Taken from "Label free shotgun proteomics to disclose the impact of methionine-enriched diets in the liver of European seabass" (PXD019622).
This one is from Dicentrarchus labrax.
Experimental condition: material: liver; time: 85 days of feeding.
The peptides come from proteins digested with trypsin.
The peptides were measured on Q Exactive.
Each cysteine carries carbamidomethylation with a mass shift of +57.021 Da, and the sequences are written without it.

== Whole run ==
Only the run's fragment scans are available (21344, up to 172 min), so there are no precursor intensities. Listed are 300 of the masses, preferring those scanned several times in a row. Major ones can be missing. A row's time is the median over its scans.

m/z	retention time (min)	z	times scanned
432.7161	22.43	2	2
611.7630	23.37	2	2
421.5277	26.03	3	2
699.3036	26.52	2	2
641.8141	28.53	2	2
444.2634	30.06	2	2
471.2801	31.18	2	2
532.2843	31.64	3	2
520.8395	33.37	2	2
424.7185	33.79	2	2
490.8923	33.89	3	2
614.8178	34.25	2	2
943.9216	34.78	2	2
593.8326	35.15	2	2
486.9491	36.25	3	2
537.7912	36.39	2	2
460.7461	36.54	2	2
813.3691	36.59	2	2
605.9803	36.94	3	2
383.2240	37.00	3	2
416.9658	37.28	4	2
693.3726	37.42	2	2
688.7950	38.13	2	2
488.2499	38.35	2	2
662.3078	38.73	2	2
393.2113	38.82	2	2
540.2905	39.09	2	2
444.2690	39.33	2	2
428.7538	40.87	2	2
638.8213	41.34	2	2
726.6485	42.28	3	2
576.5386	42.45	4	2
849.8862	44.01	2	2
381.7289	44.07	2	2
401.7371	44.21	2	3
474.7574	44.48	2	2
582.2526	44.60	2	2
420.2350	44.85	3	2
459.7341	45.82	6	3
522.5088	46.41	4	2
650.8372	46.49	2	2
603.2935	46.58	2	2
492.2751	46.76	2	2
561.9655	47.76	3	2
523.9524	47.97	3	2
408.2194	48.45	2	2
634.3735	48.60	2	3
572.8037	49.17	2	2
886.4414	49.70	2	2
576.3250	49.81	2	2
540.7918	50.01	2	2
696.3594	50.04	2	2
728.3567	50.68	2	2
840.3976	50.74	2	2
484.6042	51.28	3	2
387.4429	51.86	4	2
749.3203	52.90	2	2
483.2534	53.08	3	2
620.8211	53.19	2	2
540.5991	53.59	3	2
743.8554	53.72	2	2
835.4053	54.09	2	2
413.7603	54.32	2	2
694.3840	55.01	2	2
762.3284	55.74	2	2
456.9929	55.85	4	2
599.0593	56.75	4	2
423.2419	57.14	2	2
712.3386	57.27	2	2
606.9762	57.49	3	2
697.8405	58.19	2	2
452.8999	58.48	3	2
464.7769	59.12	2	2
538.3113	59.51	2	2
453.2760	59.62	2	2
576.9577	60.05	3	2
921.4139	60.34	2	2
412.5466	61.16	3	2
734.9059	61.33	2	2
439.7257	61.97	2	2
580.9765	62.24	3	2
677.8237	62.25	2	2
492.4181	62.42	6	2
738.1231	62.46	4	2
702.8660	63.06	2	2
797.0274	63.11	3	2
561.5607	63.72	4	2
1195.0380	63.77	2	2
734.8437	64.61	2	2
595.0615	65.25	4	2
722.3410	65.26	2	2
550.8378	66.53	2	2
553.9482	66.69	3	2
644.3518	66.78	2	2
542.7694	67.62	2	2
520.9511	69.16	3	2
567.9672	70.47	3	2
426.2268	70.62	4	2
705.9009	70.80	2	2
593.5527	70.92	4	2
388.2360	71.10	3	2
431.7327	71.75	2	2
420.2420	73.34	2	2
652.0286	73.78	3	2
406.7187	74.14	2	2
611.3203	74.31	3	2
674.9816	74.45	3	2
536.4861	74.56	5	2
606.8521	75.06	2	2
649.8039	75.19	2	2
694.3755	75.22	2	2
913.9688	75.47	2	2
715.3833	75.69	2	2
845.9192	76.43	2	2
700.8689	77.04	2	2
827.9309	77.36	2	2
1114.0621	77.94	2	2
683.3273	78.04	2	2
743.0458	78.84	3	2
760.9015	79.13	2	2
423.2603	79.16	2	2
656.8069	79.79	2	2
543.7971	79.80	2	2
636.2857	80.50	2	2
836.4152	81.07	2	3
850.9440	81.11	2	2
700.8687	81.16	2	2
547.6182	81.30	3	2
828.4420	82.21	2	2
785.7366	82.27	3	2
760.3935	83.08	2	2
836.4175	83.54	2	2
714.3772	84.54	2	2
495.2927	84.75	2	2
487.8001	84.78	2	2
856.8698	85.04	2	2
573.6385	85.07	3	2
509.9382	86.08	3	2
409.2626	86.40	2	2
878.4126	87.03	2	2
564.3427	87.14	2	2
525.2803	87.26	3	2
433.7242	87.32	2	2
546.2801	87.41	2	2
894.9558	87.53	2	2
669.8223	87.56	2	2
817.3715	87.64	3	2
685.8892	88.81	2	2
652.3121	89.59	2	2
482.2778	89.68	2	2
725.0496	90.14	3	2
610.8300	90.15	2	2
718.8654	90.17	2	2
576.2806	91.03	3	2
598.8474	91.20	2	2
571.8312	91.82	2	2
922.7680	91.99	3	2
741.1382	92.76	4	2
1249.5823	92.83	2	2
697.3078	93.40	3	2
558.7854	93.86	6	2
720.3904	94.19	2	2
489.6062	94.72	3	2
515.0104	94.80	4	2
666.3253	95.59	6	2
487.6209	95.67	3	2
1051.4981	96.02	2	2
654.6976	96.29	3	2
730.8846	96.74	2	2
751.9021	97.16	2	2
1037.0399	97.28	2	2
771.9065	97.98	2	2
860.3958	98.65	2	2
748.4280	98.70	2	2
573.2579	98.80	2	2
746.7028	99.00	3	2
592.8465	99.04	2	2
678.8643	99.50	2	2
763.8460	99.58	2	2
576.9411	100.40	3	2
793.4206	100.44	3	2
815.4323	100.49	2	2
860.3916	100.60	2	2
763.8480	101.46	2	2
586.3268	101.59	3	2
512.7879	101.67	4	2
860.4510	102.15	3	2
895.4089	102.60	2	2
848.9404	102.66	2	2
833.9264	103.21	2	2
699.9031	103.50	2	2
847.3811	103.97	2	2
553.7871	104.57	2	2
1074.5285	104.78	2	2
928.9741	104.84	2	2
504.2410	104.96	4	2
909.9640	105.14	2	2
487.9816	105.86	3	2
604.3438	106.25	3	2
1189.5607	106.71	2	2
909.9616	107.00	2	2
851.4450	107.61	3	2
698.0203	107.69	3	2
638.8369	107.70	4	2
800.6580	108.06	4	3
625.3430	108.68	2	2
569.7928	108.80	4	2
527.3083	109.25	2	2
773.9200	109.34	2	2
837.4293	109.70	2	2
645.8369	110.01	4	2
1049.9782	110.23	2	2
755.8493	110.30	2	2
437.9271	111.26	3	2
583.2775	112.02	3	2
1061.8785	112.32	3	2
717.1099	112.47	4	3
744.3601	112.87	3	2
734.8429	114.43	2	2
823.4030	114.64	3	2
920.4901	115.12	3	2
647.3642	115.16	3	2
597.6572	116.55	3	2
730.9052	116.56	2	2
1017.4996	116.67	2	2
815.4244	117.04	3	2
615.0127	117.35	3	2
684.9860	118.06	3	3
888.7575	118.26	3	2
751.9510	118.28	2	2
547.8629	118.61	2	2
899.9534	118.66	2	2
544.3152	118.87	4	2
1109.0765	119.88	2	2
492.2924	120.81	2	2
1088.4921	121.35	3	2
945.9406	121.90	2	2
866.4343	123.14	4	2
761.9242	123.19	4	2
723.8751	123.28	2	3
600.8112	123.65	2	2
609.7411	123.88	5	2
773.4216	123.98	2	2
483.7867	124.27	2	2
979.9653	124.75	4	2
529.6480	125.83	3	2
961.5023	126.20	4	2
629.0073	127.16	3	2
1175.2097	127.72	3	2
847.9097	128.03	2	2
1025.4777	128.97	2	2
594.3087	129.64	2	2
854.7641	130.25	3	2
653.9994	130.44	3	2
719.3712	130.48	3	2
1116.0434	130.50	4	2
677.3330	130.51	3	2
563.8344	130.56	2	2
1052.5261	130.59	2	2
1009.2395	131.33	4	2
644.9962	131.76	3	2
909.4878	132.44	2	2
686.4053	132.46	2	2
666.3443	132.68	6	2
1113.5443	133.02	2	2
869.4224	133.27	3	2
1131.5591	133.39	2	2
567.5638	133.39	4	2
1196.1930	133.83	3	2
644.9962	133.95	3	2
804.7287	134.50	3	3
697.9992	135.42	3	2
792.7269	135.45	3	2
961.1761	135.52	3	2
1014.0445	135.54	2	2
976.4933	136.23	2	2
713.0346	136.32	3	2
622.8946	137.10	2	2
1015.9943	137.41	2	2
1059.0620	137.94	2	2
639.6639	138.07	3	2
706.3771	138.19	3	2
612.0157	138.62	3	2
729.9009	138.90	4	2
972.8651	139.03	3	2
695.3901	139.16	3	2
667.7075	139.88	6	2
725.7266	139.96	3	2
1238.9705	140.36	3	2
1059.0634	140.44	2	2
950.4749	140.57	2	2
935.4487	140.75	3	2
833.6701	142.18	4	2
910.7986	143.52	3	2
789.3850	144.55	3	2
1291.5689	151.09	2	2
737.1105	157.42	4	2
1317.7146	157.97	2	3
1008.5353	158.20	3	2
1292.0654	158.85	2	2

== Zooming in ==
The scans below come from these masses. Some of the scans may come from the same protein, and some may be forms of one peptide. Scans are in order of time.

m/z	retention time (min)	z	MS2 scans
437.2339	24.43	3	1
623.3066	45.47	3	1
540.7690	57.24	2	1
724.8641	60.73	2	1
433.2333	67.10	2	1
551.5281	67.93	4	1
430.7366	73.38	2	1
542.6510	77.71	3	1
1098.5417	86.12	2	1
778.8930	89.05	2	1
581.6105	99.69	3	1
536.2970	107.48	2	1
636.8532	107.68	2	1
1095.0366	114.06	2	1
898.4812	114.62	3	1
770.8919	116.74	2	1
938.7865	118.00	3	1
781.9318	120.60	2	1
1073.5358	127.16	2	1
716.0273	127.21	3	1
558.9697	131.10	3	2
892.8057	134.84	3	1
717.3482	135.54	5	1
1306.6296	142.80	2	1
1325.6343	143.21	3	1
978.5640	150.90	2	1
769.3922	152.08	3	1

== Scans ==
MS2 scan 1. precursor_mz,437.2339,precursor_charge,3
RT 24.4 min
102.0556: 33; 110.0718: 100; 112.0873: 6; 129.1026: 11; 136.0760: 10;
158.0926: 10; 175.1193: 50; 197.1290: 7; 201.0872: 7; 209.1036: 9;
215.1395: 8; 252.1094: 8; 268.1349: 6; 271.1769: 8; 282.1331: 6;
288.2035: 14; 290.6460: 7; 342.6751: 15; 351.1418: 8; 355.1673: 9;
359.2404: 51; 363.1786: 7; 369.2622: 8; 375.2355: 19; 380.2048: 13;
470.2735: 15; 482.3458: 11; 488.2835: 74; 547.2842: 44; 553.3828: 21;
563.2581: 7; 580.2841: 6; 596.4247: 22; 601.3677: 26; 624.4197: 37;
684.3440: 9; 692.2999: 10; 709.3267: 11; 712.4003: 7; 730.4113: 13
Best hit: KNHAEELEALR
Confidence: secure, 99%
Fragment ions: [(102.0556, "imm E"), (110.0718, "imm H"), (112.0873, "imm R-NH3"), (158.0926, "y1-NH3"), (175.1193, "y1"), (201.0872, "int(AE)"), (209.1036, "int(HA)"), (252.1094, "int(NH)"), (271.1769, "y2-NH3"), (282.1331, "b5-NH3^2"), (288.2035, "y2"), (290.6460, "b5^2"), (355.1673, "b6^2"), (359.2404, "y3"), (363.1786, "b3-NH3"), (380.2048, "b3"), (470.2735, "y4-H2O"), (488.2835, "y4"), (563.2581, "b5-NH3"), (580.2841, "b5"), (601.3677, "y5"), (692.2999, "b6-NH3"), (709.3267, "b6"), (712.4003, "y6-H2O"), (730.4113, "y6")]

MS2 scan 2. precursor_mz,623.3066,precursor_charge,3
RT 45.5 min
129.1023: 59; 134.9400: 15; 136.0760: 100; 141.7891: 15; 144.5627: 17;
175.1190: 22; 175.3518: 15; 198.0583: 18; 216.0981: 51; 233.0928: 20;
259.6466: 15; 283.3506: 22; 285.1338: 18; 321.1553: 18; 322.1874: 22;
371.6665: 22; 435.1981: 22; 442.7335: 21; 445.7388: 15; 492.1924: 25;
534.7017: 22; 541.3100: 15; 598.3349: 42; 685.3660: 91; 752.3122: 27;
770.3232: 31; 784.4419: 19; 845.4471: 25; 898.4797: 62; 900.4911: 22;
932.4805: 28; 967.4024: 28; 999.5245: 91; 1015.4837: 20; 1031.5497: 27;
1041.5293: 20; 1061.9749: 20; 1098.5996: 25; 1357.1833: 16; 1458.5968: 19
Best hit: YSAHSSHVTNVSFLYR
Confidence: probable, 90%
Fragment ions: [(136.0760, "imm Y"), (175.1190, "y1"), (216.0981, "int(TN)"), (233.0928, "b2-H2O"), (321.1553, "y2-NH3"), (435.1981, "b8^2"), (598.3349, "y4"), (685.3660, "y5"), (752.3122, "b7-H2O"), (770.3232, "b7"), (784.4419, "y6"), (898.4797, "y7"), (999.5245, "y8"), (1098.5996, "y9")]

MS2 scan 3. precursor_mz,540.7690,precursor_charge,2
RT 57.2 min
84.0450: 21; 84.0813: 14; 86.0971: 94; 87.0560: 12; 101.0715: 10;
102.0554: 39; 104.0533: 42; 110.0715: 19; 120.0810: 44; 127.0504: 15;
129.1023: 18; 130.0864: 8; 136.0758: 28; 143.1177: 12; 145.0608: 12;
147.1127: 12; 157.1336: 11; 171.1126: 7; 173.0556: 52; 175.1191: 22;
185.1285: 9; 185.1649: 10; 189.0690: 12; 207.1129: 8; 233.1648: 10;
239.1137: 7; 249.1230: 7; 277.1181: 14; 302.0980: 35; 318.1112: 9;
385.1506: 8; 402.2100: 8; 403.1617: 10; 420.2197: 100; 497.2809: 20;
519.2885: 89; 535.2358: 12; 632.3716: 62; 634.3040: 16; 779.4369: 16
Best hit: GDEFLVGTSR
Confidence: secure, 99%
Fragment ions: [(84.0450, "imm E-H2O"), (86.0971, "imm L/I"), (102.0554, "imm E"), (120.0810, "imm F"), (145.0608, "a2"), (173.0556, "b2"), (175.1191, "y1"), (249.1230, "int(EF-CO)"), (277.1181, "int(EF)"), (302.0980, "b3"), (402.2100, "y4-H2O"), (420.2197, "y4"), (519.2885, "y5"), (632.3716, "y6"), (779.4369, "y7")]

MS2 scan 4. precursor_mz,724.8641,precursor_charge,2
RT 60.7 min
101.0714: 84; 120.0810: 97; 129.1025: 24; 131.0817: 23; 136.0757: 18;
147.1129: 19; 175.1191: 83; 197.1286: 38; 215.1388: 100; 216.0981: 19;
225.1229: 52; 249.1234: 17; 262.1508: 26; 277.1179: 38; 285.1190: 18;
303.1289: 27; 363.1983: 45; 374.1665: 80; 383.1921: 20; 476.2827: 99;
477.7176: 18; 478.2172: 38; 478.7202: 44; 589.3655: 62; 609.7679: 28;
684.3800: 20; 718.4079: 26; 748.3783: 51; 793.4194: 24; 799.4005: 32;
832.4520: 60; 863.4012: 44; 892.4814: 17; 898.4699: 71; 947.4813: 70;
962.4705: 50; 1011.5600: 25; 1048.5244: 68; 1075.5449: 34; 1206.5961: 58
Best hit: ELGTTDNEILTSR
Confidence: secure, 99%
Fragment ions: [(175.1191, "y1"), (215.1388, "a2"), (225.1229, "b2-H2O"), (262.1508, "y2"), (363.1983, "y3"), (383.1921, "b4-H2O"), (476.2827, "y4"), (589.3655, "y5"), (718.4079, "y6"), (832.4520, "y7"), (947.4813, "y8"), (1048.5244, "y9"), (1206.5961, "y11")]

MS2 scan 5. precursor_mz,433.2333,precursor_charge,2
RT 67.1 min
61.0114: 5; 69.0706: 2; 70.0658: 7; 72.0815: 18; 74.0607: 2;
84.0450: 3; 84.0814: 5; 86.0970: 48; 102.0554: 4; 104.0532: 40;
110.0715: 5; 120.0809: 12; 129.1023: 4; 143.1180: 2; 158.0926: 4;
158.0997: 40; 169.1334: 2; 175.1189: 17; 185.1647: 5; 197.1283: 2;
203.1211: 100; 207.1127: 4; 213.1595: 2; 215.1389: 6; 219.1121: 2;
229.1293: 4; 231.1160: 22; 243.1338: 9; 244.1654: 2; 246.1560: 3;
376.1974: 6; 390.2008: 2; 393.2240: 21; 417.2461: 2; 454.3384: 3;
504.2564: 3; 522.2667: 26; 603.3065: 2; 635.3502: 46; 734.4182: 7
Best hit: MVIEFAR
Confidence: secure, 99%
Fragment ions: [(72.0815, "imm V"), (84.0450, "imm E-H2O"), (86.0970, "imm L/I"), (102.0554, "imm E"), (104.0532, "imm M"), (120.0809, "imm F"), (158.0926, "y1-NH3"), (175.1189, "y1"), (185.1647, "int(VI-CO)"), (203.1211, "a2"), (213.1595, "int(VI)"), (215.1389, "int(IE-CO)"), (219.1121, "int(FA)"), (229.1293, "y2-NH3"), (231.1160, "b2"), (243.1338, "int(IE)"), (246.1560, "y2"), (376.1974, "y3-NH3"), (390.2008, "int(IEF)"), (393.2240, "y3"), (504.2564, "y4-H2O"), (522.2667, "y4"), (635.3502, "y5"), (734.4182, "y6")]

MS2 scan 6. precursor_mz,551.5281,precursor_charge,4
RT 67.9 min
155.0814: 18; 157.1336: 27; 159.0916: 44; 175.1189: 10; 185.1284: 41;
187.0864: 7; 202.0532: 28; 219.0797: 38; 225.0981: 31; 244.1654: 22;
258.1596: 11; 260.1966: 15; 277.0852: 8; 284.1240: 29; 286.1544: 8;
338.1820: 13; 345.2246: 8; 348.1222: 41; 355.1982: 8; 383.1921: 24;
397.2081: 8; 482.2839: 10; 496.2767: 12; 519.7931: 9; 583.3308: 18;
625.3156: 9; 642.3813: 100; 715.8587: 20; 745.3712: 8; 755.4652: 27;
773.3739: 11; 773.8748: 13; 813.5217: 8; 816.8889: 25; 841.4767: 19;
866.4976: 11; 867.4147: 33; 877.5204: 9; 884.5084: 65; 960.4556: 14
Best hit: IAVWTSDYENRDAVTHIGR
Confidence: secure, 99%
Fragment ions: [(157.1336, "a2"), (159.0916, "imm W"), (175.1189, "y1"), (185.1284, "b2"), (338.1820, "int(VTH)"), (345.2246, "y3"), (482.2839, "y4"), (583.3308, "y5"), (715.8587, "y12^2"), (816.8889, "y14^2"), (867.4147, "y15^2"), (960.4556, "y16^2")]
Probable co-eluting peptide: AM[Oxidation]ELPADVIK (2+), giving b2 219.0797, y2 260.1966, b3 348.1222, y6 642.3813, y7 755.4652, y8 884.5084

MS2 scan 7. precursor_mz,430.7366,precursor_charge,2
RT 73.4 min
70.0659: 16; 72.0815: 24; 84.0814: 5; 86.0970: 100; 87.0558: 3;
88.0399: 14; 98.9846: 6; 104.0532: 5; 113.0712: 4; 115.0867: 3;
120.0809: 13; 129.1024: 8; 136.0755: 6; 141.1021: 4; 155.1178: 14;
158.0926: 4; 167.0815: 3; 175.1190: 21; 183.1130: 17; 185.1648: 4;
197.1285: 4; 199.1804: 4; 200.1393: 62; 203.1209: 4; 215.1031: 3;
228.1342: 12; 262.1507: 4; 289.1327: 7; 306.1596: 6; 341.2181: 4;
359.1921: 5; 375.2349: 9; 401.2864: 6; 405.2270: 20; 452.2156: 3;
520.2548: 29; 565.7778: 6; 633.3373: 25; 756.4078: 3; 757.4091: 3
Best hit: NLIDVMR
Confidence: secure, 99%
Fragment ions: [(72.0815, "imm V"), (86.0970, "imm L/I"), (87.0558, "a1"), (88.0399, "imm D"), (104.0532, "imm M"), (158.0926, "y1-NH3"), (175.1190, "y1"), (200.1393, "a2"), (215.1031, "int(DV)"), (228.1342, "b2"), (289.1327, "y2-NH3"), (306.1596, "y2"), (341.2181, "b3"), (405.2270, "y3"), (520.2548, "y4"), (633.3373, "y5")]

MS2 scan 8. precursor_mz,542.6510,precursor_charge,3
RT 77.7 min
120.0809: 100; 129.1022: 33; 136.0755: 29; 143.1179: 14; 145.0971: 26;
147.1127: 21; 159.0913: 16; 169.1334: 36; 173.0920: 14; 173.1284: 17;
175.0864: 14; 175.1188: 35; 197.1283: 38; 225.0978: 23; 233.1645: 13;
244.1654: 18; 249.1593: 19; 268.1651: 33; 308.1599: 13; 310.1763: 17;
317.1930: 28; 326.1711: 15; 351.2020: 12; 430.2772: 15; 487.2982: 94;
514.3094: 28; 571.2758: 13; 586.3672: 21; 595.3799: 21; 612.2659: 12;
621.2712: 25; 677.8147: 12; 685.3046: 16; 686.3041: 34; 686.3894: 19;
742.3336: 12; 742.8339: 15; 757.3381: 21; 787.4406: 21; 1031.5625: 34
Best hit: PVATLLPFTATPNRK
Confidence: secure, 99%
Fragment ions: [(120.0809, "imm F"), (129.1022, "y1-H2O"), (147.1127, "y1"), (169.1334, "a2"), (197.1283, "b2"), (268.1651, "b3"), (351.2020, "b4-H2O"), (514.3094, "y4"), (595.3799, "b6"), (686.3894, "y6"), (787.4406, "y7"), (1031.5625, "y9")]

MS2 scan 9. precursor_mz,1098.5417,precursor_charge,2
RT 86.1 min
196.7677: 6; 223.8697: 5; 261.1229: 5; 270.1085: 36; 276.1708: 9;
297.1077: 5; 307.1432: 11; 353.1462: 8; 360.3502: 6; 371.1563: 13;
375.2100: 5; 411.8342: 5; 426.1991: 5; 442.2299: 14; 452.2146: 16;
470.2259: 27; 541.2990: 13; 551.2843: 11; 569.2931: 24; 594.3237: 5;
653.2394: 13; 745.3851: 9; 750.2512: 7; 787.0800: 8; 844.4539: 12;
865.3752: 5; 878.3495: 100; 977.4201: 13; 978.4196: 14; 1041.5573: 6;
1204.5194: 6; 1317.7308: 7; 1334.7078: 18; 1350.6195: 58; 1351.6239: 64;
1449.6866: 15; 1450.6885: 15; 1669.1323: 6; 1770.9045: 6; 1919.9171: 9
Best hit: GPAAERDYSNYWAIINDLK
Confidence: uncertain, 60%
Next best: RTTSTRSADTNSTATTAQPTK, outside chance, 10%; something else, outside chance, 30%
More than one peptide fits the precursor and some of the fragments.
Fragment ions (top candidate): [(426.1991, "b5"), (1770.9045, "y14")]

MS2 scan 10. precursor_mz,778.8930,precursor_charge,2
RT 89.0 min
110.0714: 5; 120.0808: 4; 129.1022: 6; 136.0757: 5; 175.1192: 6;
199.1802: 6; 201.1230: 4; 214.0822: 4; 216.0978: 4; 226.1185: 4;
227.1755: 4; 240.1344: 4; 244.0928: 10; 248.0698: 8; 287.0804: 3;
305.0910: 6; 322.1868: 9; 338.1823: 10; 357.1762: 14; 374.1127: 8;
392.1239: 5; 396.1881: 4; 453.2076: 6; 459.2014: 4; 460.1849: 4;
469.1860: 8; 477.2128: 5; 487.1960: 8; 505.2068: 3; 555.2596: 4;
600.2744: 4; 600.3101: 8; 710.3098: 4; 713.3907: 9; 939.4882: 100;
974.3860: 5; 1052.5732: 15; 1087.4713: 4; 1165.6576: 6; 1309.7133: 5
Best hit: SCGSLLPELPQAER
Confidence: secure, 99%
Fragment ions: [(175.1192, "y1"), (199.1802, "int(LL-CO)"), (201.1230, "int(SL)"), (226.1185, "int(PQ)"), (227.1755, "int(LL)"), (248.0698, "b2"), (287.0804, "b3-H2O"), (305.0910, "b3"), (374.1127, "b4-H2O"), (392.1239, "b4"), (477.2128, "a5"), (487.1960, "b5-H2O"), (505.2068, "b5"), (600.3101, "y5"), (713.3907, "y6"), (939.4882, "y8"), (1052.5732, "y9"), (1165.6576, "y10"), (1309.7133, "y12")]

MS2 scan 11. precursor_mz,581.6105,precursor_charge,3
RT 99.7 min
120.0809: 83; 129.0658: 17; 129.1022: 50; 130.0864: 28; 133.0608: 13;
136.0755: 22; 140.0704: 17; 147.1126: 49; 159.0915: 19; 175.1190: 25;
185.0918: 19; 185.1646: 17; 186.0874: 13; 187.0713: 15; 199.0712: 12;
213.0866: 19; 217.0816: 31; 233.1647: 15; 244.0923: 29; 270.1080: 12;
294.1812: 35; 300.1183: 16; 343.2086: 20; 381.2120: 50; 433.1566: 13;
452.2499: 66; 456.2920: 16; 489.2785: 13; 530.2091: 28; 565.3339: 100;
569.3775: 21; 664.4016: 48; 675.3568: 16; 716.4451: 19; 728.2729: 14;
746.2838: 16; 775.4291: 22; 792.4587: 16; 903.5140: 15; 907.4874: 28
Best hit: unidentified

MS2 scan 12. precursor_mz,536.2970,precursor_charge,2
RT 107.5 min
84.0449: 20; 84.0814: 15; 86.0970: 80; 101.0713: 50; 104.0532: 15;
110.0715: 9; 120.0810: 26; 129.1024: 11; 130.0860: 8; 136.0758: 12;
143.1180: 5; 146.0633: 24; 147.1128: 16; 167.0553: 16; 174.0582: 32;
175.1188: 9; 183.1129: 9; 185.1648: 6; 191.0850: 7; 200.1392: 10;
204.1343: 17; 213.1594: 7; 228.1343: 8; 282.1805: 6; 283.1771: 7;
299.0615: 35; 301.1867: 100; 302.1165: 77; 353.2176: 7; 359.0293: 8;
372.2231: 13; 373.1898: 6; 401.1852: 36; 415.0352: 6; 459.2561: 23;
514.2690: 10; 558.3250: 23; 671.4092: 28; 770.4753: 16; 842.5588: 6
Best hit: [Acetyl]-MQVLVSAPGK
Confidence: secure, 99%
Fragment ions: [(84.0449, "imm Q-NH3"), (84.0814, "imm K-NH3"), (86.0970, "imm L/I"), (101.0713, "imm Q"), (104.0532, "imm M"), (129.1024, "y1-H2O"), (130.0860, "y1-NH3"), (146.0633, "a1"), (147.1128, "y1"), (174.0582, "b1"), (185.1648, "int(VL-CO)"), (200.1392, "int(QV-CO)"), (204.1343, "y2"), (213.1594, "int(VL)"), (228.1343, "int(QV)"), (283.1771, "y3-H2O"), (301.1867, "y3"), (302.1165, "b2"), (372.2231, "y4"), (373.1898, "a3"), (401.1852, "b3"), (459.2561, "y5"), (514.2690, "b4"), (558.3250, "y6"), (671.4092, "y7"), (770.4753, "y8")]

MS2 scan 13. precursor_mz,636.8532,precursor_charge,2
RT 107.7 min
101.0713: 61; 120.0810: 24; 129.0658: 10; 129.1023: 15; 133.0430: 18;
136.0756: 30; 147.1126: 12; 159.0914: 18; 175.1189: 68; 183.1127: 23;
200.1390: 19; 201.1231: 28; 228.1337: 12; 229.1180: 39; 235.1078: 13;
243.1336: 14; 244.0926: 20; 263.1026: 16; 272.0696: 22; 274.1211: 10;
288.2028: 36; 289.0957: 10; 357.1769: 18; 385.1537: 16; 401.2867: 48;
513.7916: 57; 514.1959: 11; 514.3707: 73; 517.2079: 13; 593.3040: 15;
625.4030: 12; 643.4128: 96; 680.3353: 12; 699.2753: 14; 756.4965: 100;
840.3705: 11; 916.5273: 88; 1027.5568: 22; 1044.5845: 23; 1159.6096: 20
Best hit: LDQCLELLIR
Confidence: secure, 99%
Fragment ions: [(101.0713, "imm Q"), (133.0430, "imm C(cam)"), (175.1189, "y1"), (201.1231, "a2"), (229.1180, "b2"), (243.1336, "int(LE)"), (244.0926, "int(DQ)"), (274.1211, "int(CL)"), (288.2028, "y2"), (289.0957, "int(QC)"), (357.1769, "b3"), (401.2867, "y3"), (513.7916, "y8-H2O^2"), (514.3707, "y4"), (517.2079, "b4"), (625.4030, "y5-H2O"), (643.4128, "y5"), (756.4965, "y6"), (916.5273, "y7"), (1027.5568, "y8-NH3"), (1044.5845, "y8"), (1159.6096, "y9")]

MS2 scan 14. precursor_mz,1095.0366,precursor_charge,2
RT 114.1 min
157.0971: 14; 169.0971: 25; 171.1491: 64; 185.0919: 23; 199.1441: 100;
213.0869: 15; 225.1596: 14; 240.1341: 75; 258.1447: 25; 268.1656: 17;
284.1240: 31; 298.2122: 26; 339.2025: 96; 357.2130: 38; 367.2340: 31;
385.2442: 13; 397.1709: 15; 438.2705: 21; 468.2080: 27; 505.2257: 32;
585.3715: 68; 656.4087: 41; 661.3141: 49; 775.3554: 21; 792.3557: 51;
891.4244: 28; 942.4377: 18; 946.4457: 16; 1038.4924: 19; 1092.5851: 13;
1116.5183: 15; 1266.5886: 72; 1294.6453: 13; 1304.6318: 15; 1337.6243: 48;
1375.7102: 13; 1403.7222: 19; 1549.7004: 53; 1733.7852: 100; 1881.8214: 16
Best hit: VVVSAPSPDAPMFVMGVNEDK
Confidence: secure, 99%
Fragment ions: [(157.0971, "int(GV)"), (169.0971, "int(AP)"), (171.1491, "a2"), (185.0919, "int(PS)"), (199.1441, "b2"), (213.0869, "int(PD)"), (240.1341, "int(VSA-H2O)"), (258.1447, "int(VSA)"), (284.1240, "int(PDA)"), (298.2122, "b3"), (357.2130, "int(VVSA)"), (367.2340, "b4-H2O"), (385.2442, "b4"), (397.1709, "int(PSPD)"), (438.2705, "b5-H2O"), (468.2080, "int(PSPDA)"), (505.2257, "y4"), (661.3141, "y6"), (775.3554, "y14^2"), (792.3557, "y7"), (891.4244, "y8"), (1038.4924, "y9"), (1266.5886, "y11"), (1337.6243, "y12"), (1549.7004, "y14"), (1733.7852, "y16")]

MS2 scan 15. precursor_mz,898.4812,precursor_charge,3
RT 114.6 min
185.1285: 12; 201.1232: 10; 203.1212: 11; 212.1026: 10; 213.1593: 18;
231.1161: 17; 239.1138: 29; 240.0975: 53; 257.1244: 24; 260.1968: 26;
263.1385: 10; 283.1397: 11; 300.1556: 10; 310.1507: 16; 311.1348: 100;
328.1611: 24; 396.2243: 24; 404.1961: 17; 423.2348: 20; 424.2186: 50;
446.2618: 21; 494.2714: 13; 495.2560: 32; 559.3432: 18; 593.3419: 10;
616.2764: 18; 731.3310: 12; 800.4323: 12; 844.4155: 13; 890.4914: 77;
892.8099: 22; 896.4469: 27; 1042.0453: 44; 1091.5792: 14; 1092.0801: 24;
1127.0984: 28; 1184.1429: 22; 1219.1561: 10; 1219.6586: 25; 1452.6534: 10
Best hit: QQALAVSTDPEHRFELALQLGELK
Confidence: probable, 90%
Fragment ions: [(185.1285, "int(AL)"), (239.1138, "b2-H2O"), (240.0975, "b2-NH3"), (257.1244, "b2"), (260.1968, "y2"), (300.1556, "int(LGE)"), (310.1507, "b3-H2O"), (311.1348, "b3-NH3"), (328.1611, "b3"), (423.2348, "b4-H2O"), (424.2186, "b4-NH3"), (446.2618, "y4"), (494.2714, "b5-H2O"), (495.2560, "b5-NH3"), (559.3432, "y5"), (593.3419, "b6-H2O"), (890.4914, "y15^2"), (892.8099, "p-NH3^3"), (896.4469, "b9-H2O"), (1042.0453, "y18^2"), (1091.5792, "y19^2"), (1092.0801, "y19^2 13C"), (1127.0984, "y20^2"), (1219.1561, "y22^2"), (1219.6586, "y22^2 13C")]

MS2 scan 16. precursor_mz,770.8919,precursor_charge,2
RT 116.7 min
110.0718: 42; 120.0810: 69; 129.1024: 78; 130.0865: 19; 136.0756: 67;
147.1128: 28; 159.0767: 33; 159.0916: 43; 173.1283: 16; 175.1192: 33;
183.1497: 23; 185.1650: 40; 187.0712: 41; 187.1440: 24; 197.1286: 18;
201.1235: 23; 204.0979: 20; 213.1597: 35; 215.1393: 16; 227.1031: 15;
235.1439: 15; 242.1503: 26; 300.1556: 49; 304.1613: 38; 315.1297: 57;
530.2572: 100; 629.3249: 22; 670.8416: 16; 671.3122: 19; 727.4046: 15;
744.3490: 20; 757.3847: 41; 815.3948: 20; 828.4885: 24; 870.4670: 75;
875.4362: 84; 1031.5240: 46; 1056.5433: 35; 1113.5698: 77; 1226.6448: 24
Best hit: DAQLGWLQVPEER
Confidence: secure, 99%
Fragment ions: [(159.0767, "a2"), (159.0916, "imm W"), (175.1192, "y1"), (187.0712, "b2"), (197.1286, "int(VP)"), (227.1031, "int(PE)"), (242.1503, "int(QL)"), (304.1613, "y2"), (315.1297, "b3"), (530.2572, "y4"), (629.3249, "y5"), (671.3122, "b6"), (757.3847, "y6"), (870.4670, "y7"), (1056.5433, "y8"), (1113.5698, "y9"), (1226.6448, "y10")]

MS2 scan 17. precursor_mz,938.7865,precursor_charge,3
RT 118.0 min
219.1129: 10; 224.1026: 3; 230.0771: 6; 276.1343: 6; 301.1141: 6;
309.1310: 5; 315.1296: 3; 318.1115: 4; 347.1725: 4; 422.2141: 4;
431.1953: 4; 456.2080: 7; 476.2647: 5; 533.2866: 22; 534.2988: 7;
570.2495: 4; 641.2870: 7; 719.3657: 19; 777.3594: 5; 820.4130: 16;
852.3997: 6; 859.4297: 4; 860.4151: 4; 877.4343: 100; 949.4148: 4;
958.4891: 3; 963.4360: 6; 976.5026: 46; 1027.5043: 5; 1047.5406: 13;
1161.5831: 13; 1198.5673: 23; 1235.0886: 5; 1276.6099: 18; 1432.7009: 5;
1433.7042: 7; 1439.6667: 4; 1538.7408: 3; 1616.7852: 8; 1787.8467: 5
Best hit: AFQGEMIIHGNPSGVDNAVGTWGGMLR
Confidence: secure, 99%
Fragment ions: [(219.1129, "b2"), (230.0771, "int(DN)"), (276.1343, "int(FQ)"), (301.1141, "int(DNA)"), (309.1310, "int(HGN)"), (315.1296, "int(QGE)"), (318.1115, "int(GEM)"), (347.1725, "b3"), (422.2141, "int(IHGN)"), (431.1953, "int(GEMI)"), (456.2080, "int(PSGVD)"), (476.2647, "y4"), (533.2866, "y5"), (570.2495, "int(PSGVDN)"), (719.3657, "y6"), (777.3594, "b7"), (820.4130, "y7"), (859.4297, "y8-H2O"), (860.4151, "y8-NH3"), (877.4343, "y8"), (958.4891, "y9-H2O"), (976.5026, "y9"), (1027.5043, "b9"), (1047.5406, "y10"), (1161.5831, "y11"), (1198.5673, "b11"), (1276.6099, "y12"), (1432.7009, "y14"), (1433.7042, "y14 13C"), (1439.6667, "b14"), (1538.7408, "b15"), (1616.7852, "y16"), (1787.8467, "y18")]

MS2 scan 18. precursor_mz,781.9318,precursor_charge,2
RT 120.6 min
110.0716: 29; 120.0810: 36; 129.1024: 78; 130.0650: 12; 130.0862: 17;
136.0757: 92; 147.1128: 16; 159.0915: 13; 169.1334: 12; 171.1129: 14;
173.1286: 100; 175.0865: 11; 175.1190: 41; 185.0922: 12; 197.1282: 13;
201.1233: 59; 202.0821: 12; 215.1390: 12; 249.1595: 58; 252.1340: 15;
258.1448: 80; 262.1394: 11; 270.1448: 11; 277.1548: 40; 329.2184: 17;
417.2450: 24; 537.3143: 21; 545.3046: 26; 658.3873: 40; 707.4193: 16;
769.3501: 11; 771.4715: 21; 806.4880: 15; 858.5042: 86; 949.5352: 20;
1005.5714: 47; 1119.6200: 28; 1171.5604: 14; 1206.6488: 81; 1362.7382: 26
Best hit: SIGVSNFSILQLER
Confidence: secure, 99%
Fragment ions: [(120.0810, "imm F"), (171.1129, "int(IG)"), (173.1286, "a2"), (175.1190, "y1"), (201.1233, "b2"), (202.0821, "int(SN)"), (258.1448, "b3"), (417.2450, "y3"), (545.3046, "y4"), (658.3873, "y5"), (771.4715, "y6"), (858.5042, "y7"), (1005.5714, "y8"), (1119.6200, "y9"), (1206.6488, "y10"), (1362.7382, "y12")]

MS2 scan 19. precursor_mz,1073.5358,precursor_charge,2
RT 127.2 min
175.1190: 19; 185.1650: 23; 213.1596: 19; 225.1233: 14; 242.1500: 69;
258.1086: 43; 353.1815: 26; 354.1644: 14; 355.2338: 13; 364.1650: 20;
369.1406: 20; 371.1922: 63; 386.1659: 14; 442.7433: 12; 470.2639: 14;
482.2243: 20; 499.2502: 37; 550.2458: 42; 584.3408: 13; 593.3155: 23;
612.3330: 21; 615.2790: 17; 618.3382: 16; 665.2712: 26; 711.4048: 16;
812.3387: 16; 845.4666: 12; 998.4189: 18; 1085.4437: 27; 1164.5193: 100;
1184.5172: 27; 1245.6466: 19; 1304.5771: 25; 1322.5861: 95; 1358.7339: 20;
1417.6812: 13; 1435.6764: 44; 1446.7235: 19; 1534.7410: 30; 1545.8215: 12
Best hit: LQEQIVIGTPGTMLDWCGK
Confidence: secure, 99%
Fragment ions: [(185.1650, "int(IV-CO)"), (213.1596, "int(IV)"), (225.1233, "b2-NH3"), (242.1500, "b2"), (258.1086, "int(QE)"), (353.1815, "b3-H2O"), (354.1644, "b3-NH3"), (364.1650, "y3"), (371.1922, "b3"), (386.1659, "int(QEQ)"), (470.2639, "int(EQIV)"), (482.2243, "b4-NH3"), (499.2502, "b4"), (550.2458, "y4"), (584.3408, "a5"), (612.3330, "b5"), (615.2790, "int(PGTMLD)"), (665.2712, "y5"), (711.4048, "b6"), (1164.5193, "y10"), (1304.5771, "y12-H2O"), (1322.5861, "y12"), (1435.6764, "y13"), (1534.7410, "y14")]

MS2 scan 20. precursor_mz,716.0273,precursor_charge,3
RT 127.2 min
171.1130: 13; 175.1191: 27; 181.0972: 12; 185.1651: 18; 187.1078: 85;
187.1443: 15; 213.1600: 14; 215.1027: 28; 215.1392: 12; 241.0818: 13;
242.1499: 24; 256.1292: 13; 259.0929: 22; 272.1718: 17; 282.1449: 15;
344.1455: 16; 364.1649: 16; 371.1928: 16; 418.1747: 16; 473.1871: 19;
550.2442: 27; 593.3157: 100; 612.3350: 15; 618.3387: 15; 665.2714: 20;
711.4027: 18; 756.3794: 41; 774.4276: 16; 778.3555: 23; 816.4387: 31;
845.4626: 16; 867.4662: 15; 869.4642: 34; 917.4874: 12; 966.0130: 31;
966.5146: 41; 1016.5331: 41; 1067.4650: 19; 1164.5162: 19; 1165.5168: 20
The same neutral mass as scan 19, at another charge and at about the same time. Shared peaks include scan 19's b2, b3, b5, b6, y3, y4, y5 and y10.
Best hit: LQEQIVIGTPGTMLDWCGK
Confidence: secure, 99%
Fragment ions: [(187.1078, "y2-NH3"), (242.1499, "b2"), (256.1292, "int(GTP)"), (364.1649, "y3"), (371.1928, "b3"), (550.2442, "y4"), (612.3350, "b5"), (665.2714, "y5"), (711.4027, "b6"), (778.3555, "y6"), (1067.4650, "y9"), (1164.5162, "y10"), (1165.5168, "y10 13C")]

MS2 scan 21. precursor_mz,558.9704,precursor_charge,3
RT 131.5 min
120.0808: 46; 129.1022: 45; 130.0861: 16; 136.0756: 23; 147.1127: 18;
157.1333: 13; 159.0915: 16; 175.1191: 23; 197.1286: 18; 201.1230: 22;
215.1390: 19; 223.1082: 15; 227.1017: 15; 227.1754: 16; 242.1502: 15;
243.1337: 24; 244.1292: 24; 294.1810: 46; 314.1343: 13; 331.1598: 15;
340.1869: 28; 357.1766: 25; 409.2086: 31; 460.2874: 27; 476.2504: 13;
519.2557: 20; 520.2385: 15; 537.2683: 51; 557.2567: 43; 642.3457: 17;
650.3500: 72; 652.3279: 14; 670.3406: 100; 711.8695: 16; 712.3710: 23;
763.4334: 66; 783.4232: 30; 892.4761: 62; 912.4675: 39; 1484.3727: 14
Best hit: KDSPELLELIQDFK
Confidence: secure, 99%
Fragment ions: [(120.0808, "imm F"), (129.1022, "y1-H2O"), (130.0861, "y1-NH3"), (147.1127, "y1"), (215.1390, "int(EL-CO)"), (227.1017, "b2-NH3"), (227.1754, "int(LL)"), (242.1502, "int(IQ)"), (243.1337, "int(EL)"), (244.1292, "b2"), (294.1810, "y2"), (314.1343, "b3-NH3"), (331.1598, "b3"), (340.1869, "int(PEL)"), (357.1766, "int(IQD)"), (409.2086, "y3"), (519.2557, "y4-H2O"), (520.2385, "y4-NH3"), (537.2683, "y4"), (557.2567, "b5"), (642.3457, "a6"), (650.3500, "y5"), (652.3279, "b6-H2O"), (670.3406, "b6"), (763.4334, "y6"), (783.4232, "b7"), (892.4761, "y7"), (912.4675, "b8")]

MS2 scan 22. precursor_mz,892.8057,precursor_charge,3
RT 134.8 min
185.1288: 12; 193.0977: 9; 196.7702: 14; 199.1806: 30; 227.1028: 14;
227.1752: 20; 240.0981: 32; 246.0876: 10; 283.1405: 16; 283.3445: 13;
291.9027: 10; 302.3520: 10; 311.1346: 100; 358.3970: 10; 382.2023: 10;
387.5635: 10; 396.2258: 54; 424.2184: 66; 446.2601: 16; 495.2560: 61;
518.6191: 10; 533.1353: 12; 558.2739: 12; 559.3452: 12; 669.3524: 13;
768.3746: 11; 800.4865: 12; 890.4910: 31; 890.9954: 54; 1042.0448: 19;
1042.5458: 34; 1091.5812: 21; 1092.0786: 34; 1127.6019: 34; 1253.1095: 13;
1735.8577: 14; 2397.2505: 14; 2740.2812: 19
Compared with scan 15, the neutral mass is about 17.03 Da lighter. Shared peaks include scan 15's y4, y5, y15^2, y18^2 and y19^2. Moved by the same mass: that scan's b2 to 240.0981, b3 to 311.1346.
Best hit: [Gln->pyro-Glu]-QQALAVSTDPEHRFELALQLGELK
Confidence: probable, 90%
Fragment ions: [(185.1288, "int(AL)"), (227.1028, "int(PE)"), (240.0981, "b2"), (283.1405, "a3"), (311.1346, "b3"), (396.2258, "a4"), (424.2184, "b4"), (446.2601, "y4"), (495.2560, "b5"), (559.3452, "y5"), (800.4865, "y7"), (890.4910, "y15^2"), (890.9954, "y15^2 13C"), (1042.0448, "y18^2"), (1042.5458, "y18^2 13C"), (1091.5812, "y19^2"), (1092.0786, "y19^2 13C")]

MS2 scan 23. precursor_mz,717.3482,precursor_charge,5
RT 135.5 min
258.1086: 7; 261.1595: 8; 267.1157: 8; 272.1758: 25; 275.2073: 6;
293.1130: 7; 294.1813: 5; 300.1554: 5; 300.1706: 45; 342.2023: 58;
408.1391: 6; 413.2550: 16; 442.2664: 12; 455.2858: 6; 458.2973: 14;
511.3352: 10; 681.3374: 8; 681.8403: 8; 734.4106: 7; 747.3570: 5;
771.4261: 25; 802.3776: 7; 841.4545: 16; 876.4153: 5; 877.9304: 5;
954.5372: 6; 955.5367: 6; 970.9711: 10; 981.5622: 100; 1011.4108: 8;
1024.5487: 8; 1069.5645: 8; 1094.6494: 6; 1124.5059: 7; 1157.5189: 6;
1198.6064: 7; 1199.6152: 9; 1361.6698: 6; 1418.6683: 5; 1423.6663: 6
Best hit: LWLFGYDEDRQPLTVEQMYEDISQDHVKK
Confidence: probable, 90%
Fragment ions: [(272.1758, "a2"), (275.2073, "y2"), (300.1706, "b2"), (408.1391, "int(YDE)"), (413.2550, "b3"), (511.3352, "y4"), (681.3374, "y11^2"), (681.8403, "y11^2 13C"), (802.3776, "y13-NH3^2"), (841.4545, "y7"), (954.5372, "y8"), (955.5367, "y8 13C"), (1069.5645, "y9"), (1198.6064, "y10"), (1199.6152, "y10 13C"), (1361.6698, "y11"), (1423.6663, "b11")]

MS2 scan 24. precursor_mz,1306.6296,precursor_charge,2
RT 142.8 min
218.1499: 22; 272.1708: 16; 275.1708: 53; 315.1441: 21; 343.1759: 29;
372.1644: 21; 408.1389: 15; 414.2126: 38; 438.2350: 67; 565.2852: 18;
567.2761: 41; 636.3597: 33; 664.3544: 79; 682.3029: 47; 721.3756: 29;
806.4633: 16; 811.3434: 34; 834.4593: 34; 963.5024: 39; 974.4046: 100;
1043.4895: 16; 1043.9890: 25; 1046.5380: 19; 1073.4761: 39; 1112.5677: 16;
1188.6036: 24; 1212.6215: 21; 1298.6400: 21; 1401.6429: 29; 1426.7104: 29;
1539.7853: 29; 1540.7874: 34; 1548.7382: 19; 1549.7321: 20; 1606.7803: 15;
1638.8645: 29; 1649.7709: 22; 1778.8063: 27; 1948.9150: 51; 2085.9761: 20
Best hit: VWGALHGLETFSQLVYEDEYGAK
Confidence: probable, 90%
Fragment ions: [(218.1499, "y2"), (275.1708, "y3"), (315.1441, "int(WGA)"), (343.1759, "b3"), (408.1389, "int(YED)"), (414.2126, "b4"), (438.2350, "y4"), (567.2761, "y5"), (636.3597, "a6"), (664.3544, "b6"), (682.3029, "y6"), (721.3756, "b7"), (806.4633, "a8"), (811.3434, "y7"), (834.4593, "b8"), (963.5024, "b9"), (974.4046, "y8"), (1043.4895, "y18^2"), (1043.9890, "y18^2 13C"), (1046.5380, "b10-H2O"), (1073.4761, "y9"), (1298.6400, "b12"), (1401.6429, "y12"), (1426.7104, "b13"), (1539.7853, "b14"), (1540.7874, "b14 13C"), (1638.8645, "b15"), (1649.7709, "y14"), (1778.8063, "y15"), (1948.9150, "y17"), (2085.9761, "y18")]

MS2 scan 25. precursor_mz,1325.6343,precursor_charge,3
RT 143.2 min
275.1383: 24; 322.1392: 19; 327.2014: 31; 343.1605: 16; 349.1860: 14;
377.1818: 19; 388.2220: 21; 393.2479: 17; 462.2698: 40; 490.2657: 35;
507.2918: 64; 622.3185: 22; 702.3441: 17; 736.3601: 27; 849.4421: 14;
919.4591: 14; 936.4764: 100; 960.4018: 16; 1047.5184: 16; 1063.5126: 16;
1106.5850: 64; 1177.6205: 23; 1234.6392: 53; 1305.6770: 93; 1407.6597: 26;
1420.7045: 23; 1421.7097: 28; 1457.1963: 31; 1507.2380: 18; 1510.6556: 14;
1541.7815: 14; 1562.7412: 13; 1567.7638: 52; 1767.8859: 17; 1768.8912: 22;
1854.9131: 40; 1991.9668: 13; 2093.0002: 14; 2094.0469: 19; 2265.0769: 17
Best hit: GVLGYTEDQVVSSDFIGDTHSSIFDAGAGISLNDNFVK
Confidence: secure, 99%
Fragment ions: [(322.1392, "int(GYT)"), (327.2014, "b4"), (343.1605, "int(DQV)"), (393.2479, "y3"), (462.2698, "a5"), (490.2657, "b5"), (507.2918, "y4"), (622.3185, "y5"), (702.3441, "b7-H2O"), (736.3601, "y6"), (849.4421, "y7"), (936.4764, "y8"), (1106.5850, "y10"), (1177.6205, "y11"), (1234.6392, "y12"), (1305.6770, "y13"), (1407.6597, "y27^2"), (1420.7045, "y14"), (1421.7097, "y14 13C"), (1457.1963, "y28^2"), (1567.7638, "y15"), (1767.8859, "y17"), (1768.8912, "y17 13C"), (1854.9131, "y18"), (1991.9668, "y19"), (2265.0769, "y22")]

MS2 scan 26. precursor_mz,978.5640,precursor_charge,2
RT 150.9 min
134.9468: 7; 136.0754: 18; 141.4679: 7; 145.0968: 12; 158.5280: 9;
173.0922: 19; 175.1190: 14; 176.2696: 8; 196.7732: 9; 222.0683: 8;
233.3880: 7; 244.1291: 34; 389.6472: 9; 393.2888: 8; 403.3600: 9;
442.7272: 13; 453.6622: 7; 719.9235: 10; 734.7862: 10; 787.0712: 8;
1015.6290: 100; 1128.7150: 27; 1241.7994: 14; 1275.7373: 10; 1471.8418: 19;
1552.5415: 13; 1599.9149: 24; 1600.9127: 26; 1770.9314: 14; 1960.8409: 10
Best hit: TAAIGADDLLPILSFVALR
Confidence: probable, 90%
Fragment ions: [(145.0968, "a2"), (173.0922, "b2"), (175.1190, "y1"), (244.1291, "b3"), (1015.6290, "y9"), (1128.7150, "y10"), (1241.7994, "y11"), (1471.8418, "y13"), (1599.9149, "y15"), (1600.9127, "y15 13C")]

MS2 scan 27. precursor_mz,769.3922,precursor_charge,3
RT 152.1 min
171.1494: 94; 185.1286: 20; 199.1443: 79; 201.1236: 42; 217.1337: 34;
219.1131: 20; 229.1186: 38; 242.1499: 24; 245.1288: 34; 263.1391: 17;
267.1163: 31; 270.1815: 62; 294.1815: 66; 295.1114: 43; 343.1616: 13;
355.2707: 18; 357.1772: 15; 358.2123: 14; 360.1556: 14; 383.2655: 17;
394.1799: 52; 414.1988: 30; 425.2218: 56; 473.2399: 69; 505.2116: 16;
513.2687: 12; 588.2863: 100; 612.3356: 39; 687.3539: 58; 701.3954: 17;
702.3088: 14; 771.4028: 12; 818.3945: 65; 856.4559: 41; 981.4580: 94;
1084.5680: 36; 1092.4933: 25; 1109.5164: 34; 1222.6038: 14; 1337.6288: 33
Best hit: VVAINDPFIDLQYMVYMFK
Confidence: secure, 99%
Fragment ions: [(171.1494, "a2"), (185.1286, "int(AI)"), (199.1443, "b2"), (201.1236, "int(ID-CO)"), (217.1337, "int(PF-CO)"), (229.1186, "int(ID)"), (242.1499, "int(LQ)"), (245.1288, "int(PF)"), (263.1391, "int(VY)"), (267.1163, "int(YM-CO)"), (270.1815, "b3"), (294.1815, "y2"), (295.1114, "int(YM)"), (343.1616, "int(IND)"), (355.2707, "a4"), (357.1772, "int(DLQ)"), (358.2123, "int(PFI)"), (360.1556, "int(DPF)"), (383.2655, "b4"), (394.1799, "int(YMV)"), (414.1988, "int(AIND)"), (425.2218, "y3"), (473.2399, "int(DPFI)"), (588.2863, "y4"), (612.3356, "b6"), (687.3539, "y5"), (818.3945, "y6"), (856.4559, "b8"), (981.4580, "y7"), (1084.5680, "b10"), (1092.4933, "y8-NH3"), (1109.5164, "y8"), (1222.6038, "y9"), (1337.6288, "y10")]

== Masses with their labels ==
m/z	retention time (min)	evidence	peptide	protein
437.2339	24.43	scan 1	KNHAEELEALR	krt94 (or a close relative)
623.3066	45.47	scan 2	YSAHSSHVTNVSFLYR	Echinoderm microtubule-associated protein-like 4 (A0A8P4GBP2)
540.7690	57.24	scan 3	GDEFLVGTSR	Echinoderm microtubule-associated protein-like 4 (A0A8P4GBP2)
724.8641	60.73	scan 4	ELGTTDNEILTSR	Polyribonucleotide nucleotidyltransferase 1, mitochondrial (A0A8P4GA33)
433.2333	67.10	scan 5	MVIEFAR	hexb
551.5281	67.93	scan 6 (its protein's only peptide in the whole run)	IAVWTSDYENRDAVTHIGR	eif4eb (rests on one peptide)
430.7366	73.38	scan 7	NLIDVMR	POTRA domain-containing protein (A0A8C4DSE8)
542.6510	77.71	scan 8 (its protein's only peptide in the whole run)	PVATLLPFTATPNRK	man1a1 (rests on one peptide)
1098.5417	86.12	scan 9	GPAAERDYSNYWAIINDLK (uncertain)	krt94 (or a close relative), if the peptide is right
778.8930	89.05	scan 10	SCGSLLPELPQAER	lrpprc
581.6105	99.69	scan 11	unknown	-
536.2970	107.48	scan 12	[Acetyl]-MQVLVSAPGK	mvk
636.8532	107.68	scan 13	LDQCLELLIR	copb2
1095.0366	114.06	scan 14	VVVSAPSPDAPMFVMGVNEDK	gapdhs
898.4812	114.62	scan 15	QQALAVSTDPEHRFELALQLGELK	copb2
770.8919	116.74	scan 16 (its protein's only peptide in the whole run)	DAQLGWLQVPEER	rab3gap2 (rests on one peptide)
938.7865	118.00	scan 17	AFQGEMIIHGNPSGVDNAVGTWGGMLR	mvk
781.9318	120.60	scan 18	SIGVSNFSILQLER	alcohol dehydrogenase (NADP(+)) (A0A8P4KMF4)
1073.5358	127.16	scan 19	LQEQIVIGTPGTMLDWCGK	DDX19B
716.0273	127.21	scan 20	LQEQIVIGTPGTMLDWCGK	DDX19B
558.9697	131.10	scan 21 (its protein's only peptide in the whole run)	KDSPELLELIQDFK	UTP3 (rests on one peptide)
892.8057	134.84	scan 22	[Gln->pyro-Glu]-QQALAVSTDPEHRFELALQLGELK	copb2
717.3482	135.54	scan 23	LWLFGYDEDRQPLTVEQMYEDISQDHVKK	atg3
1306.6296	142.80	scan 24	VWGALHGLETFSQLVYEDEYGAK	hexb
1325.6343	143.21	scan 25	GVLGYTEDQVVSSDFIGDTHSSIFDAGAGISLNDNFVK	gapdhs
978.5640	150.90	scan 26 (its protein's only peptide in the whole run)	TAAIGADDLLPILSFVALR	VPS9 domain containing 1 (A0A8C4HD78) (rests on one peptide)
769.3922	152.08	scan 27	VVAINDPFIDLQYMVYMFK	gapdhs

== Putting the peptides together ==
- Scans 2 and 3: 2 peptides of Echinoderm microtubule-associated protein-like 4 (LOC127361214, A0A8P4GBP2). These scans cover residues 585-594 and 852-867 of its 997 residues.
- Scans 5 and 24: 2 peptides of Beta-hexosaminidase (hexb, A0A8C4NR05). These scans cover residues 164-186 and 273-279 of its 558 residues.
- Scans 12 and 17: 2 peptides of Mevalonate kinase (mvk, A0A8C4IFH7). These scans cover residues 1-10 and 186-212 of its 394 residues.
- Scans 13, 15 and 22: 2 peptides of Coatomer subunit beta' (copb2, A0A8C4EJ59). These scans cover residues 632-655 and 738-747 of its 931 residues.
- Scans 14, 25 and 27: 3 peptides of Glyceraldehyde-3-phosphate dehydrogenase (gapdhs, A0A8C4DI57). These scans cover residues 29-47, 118-138 and 272-309 of its 335 residues.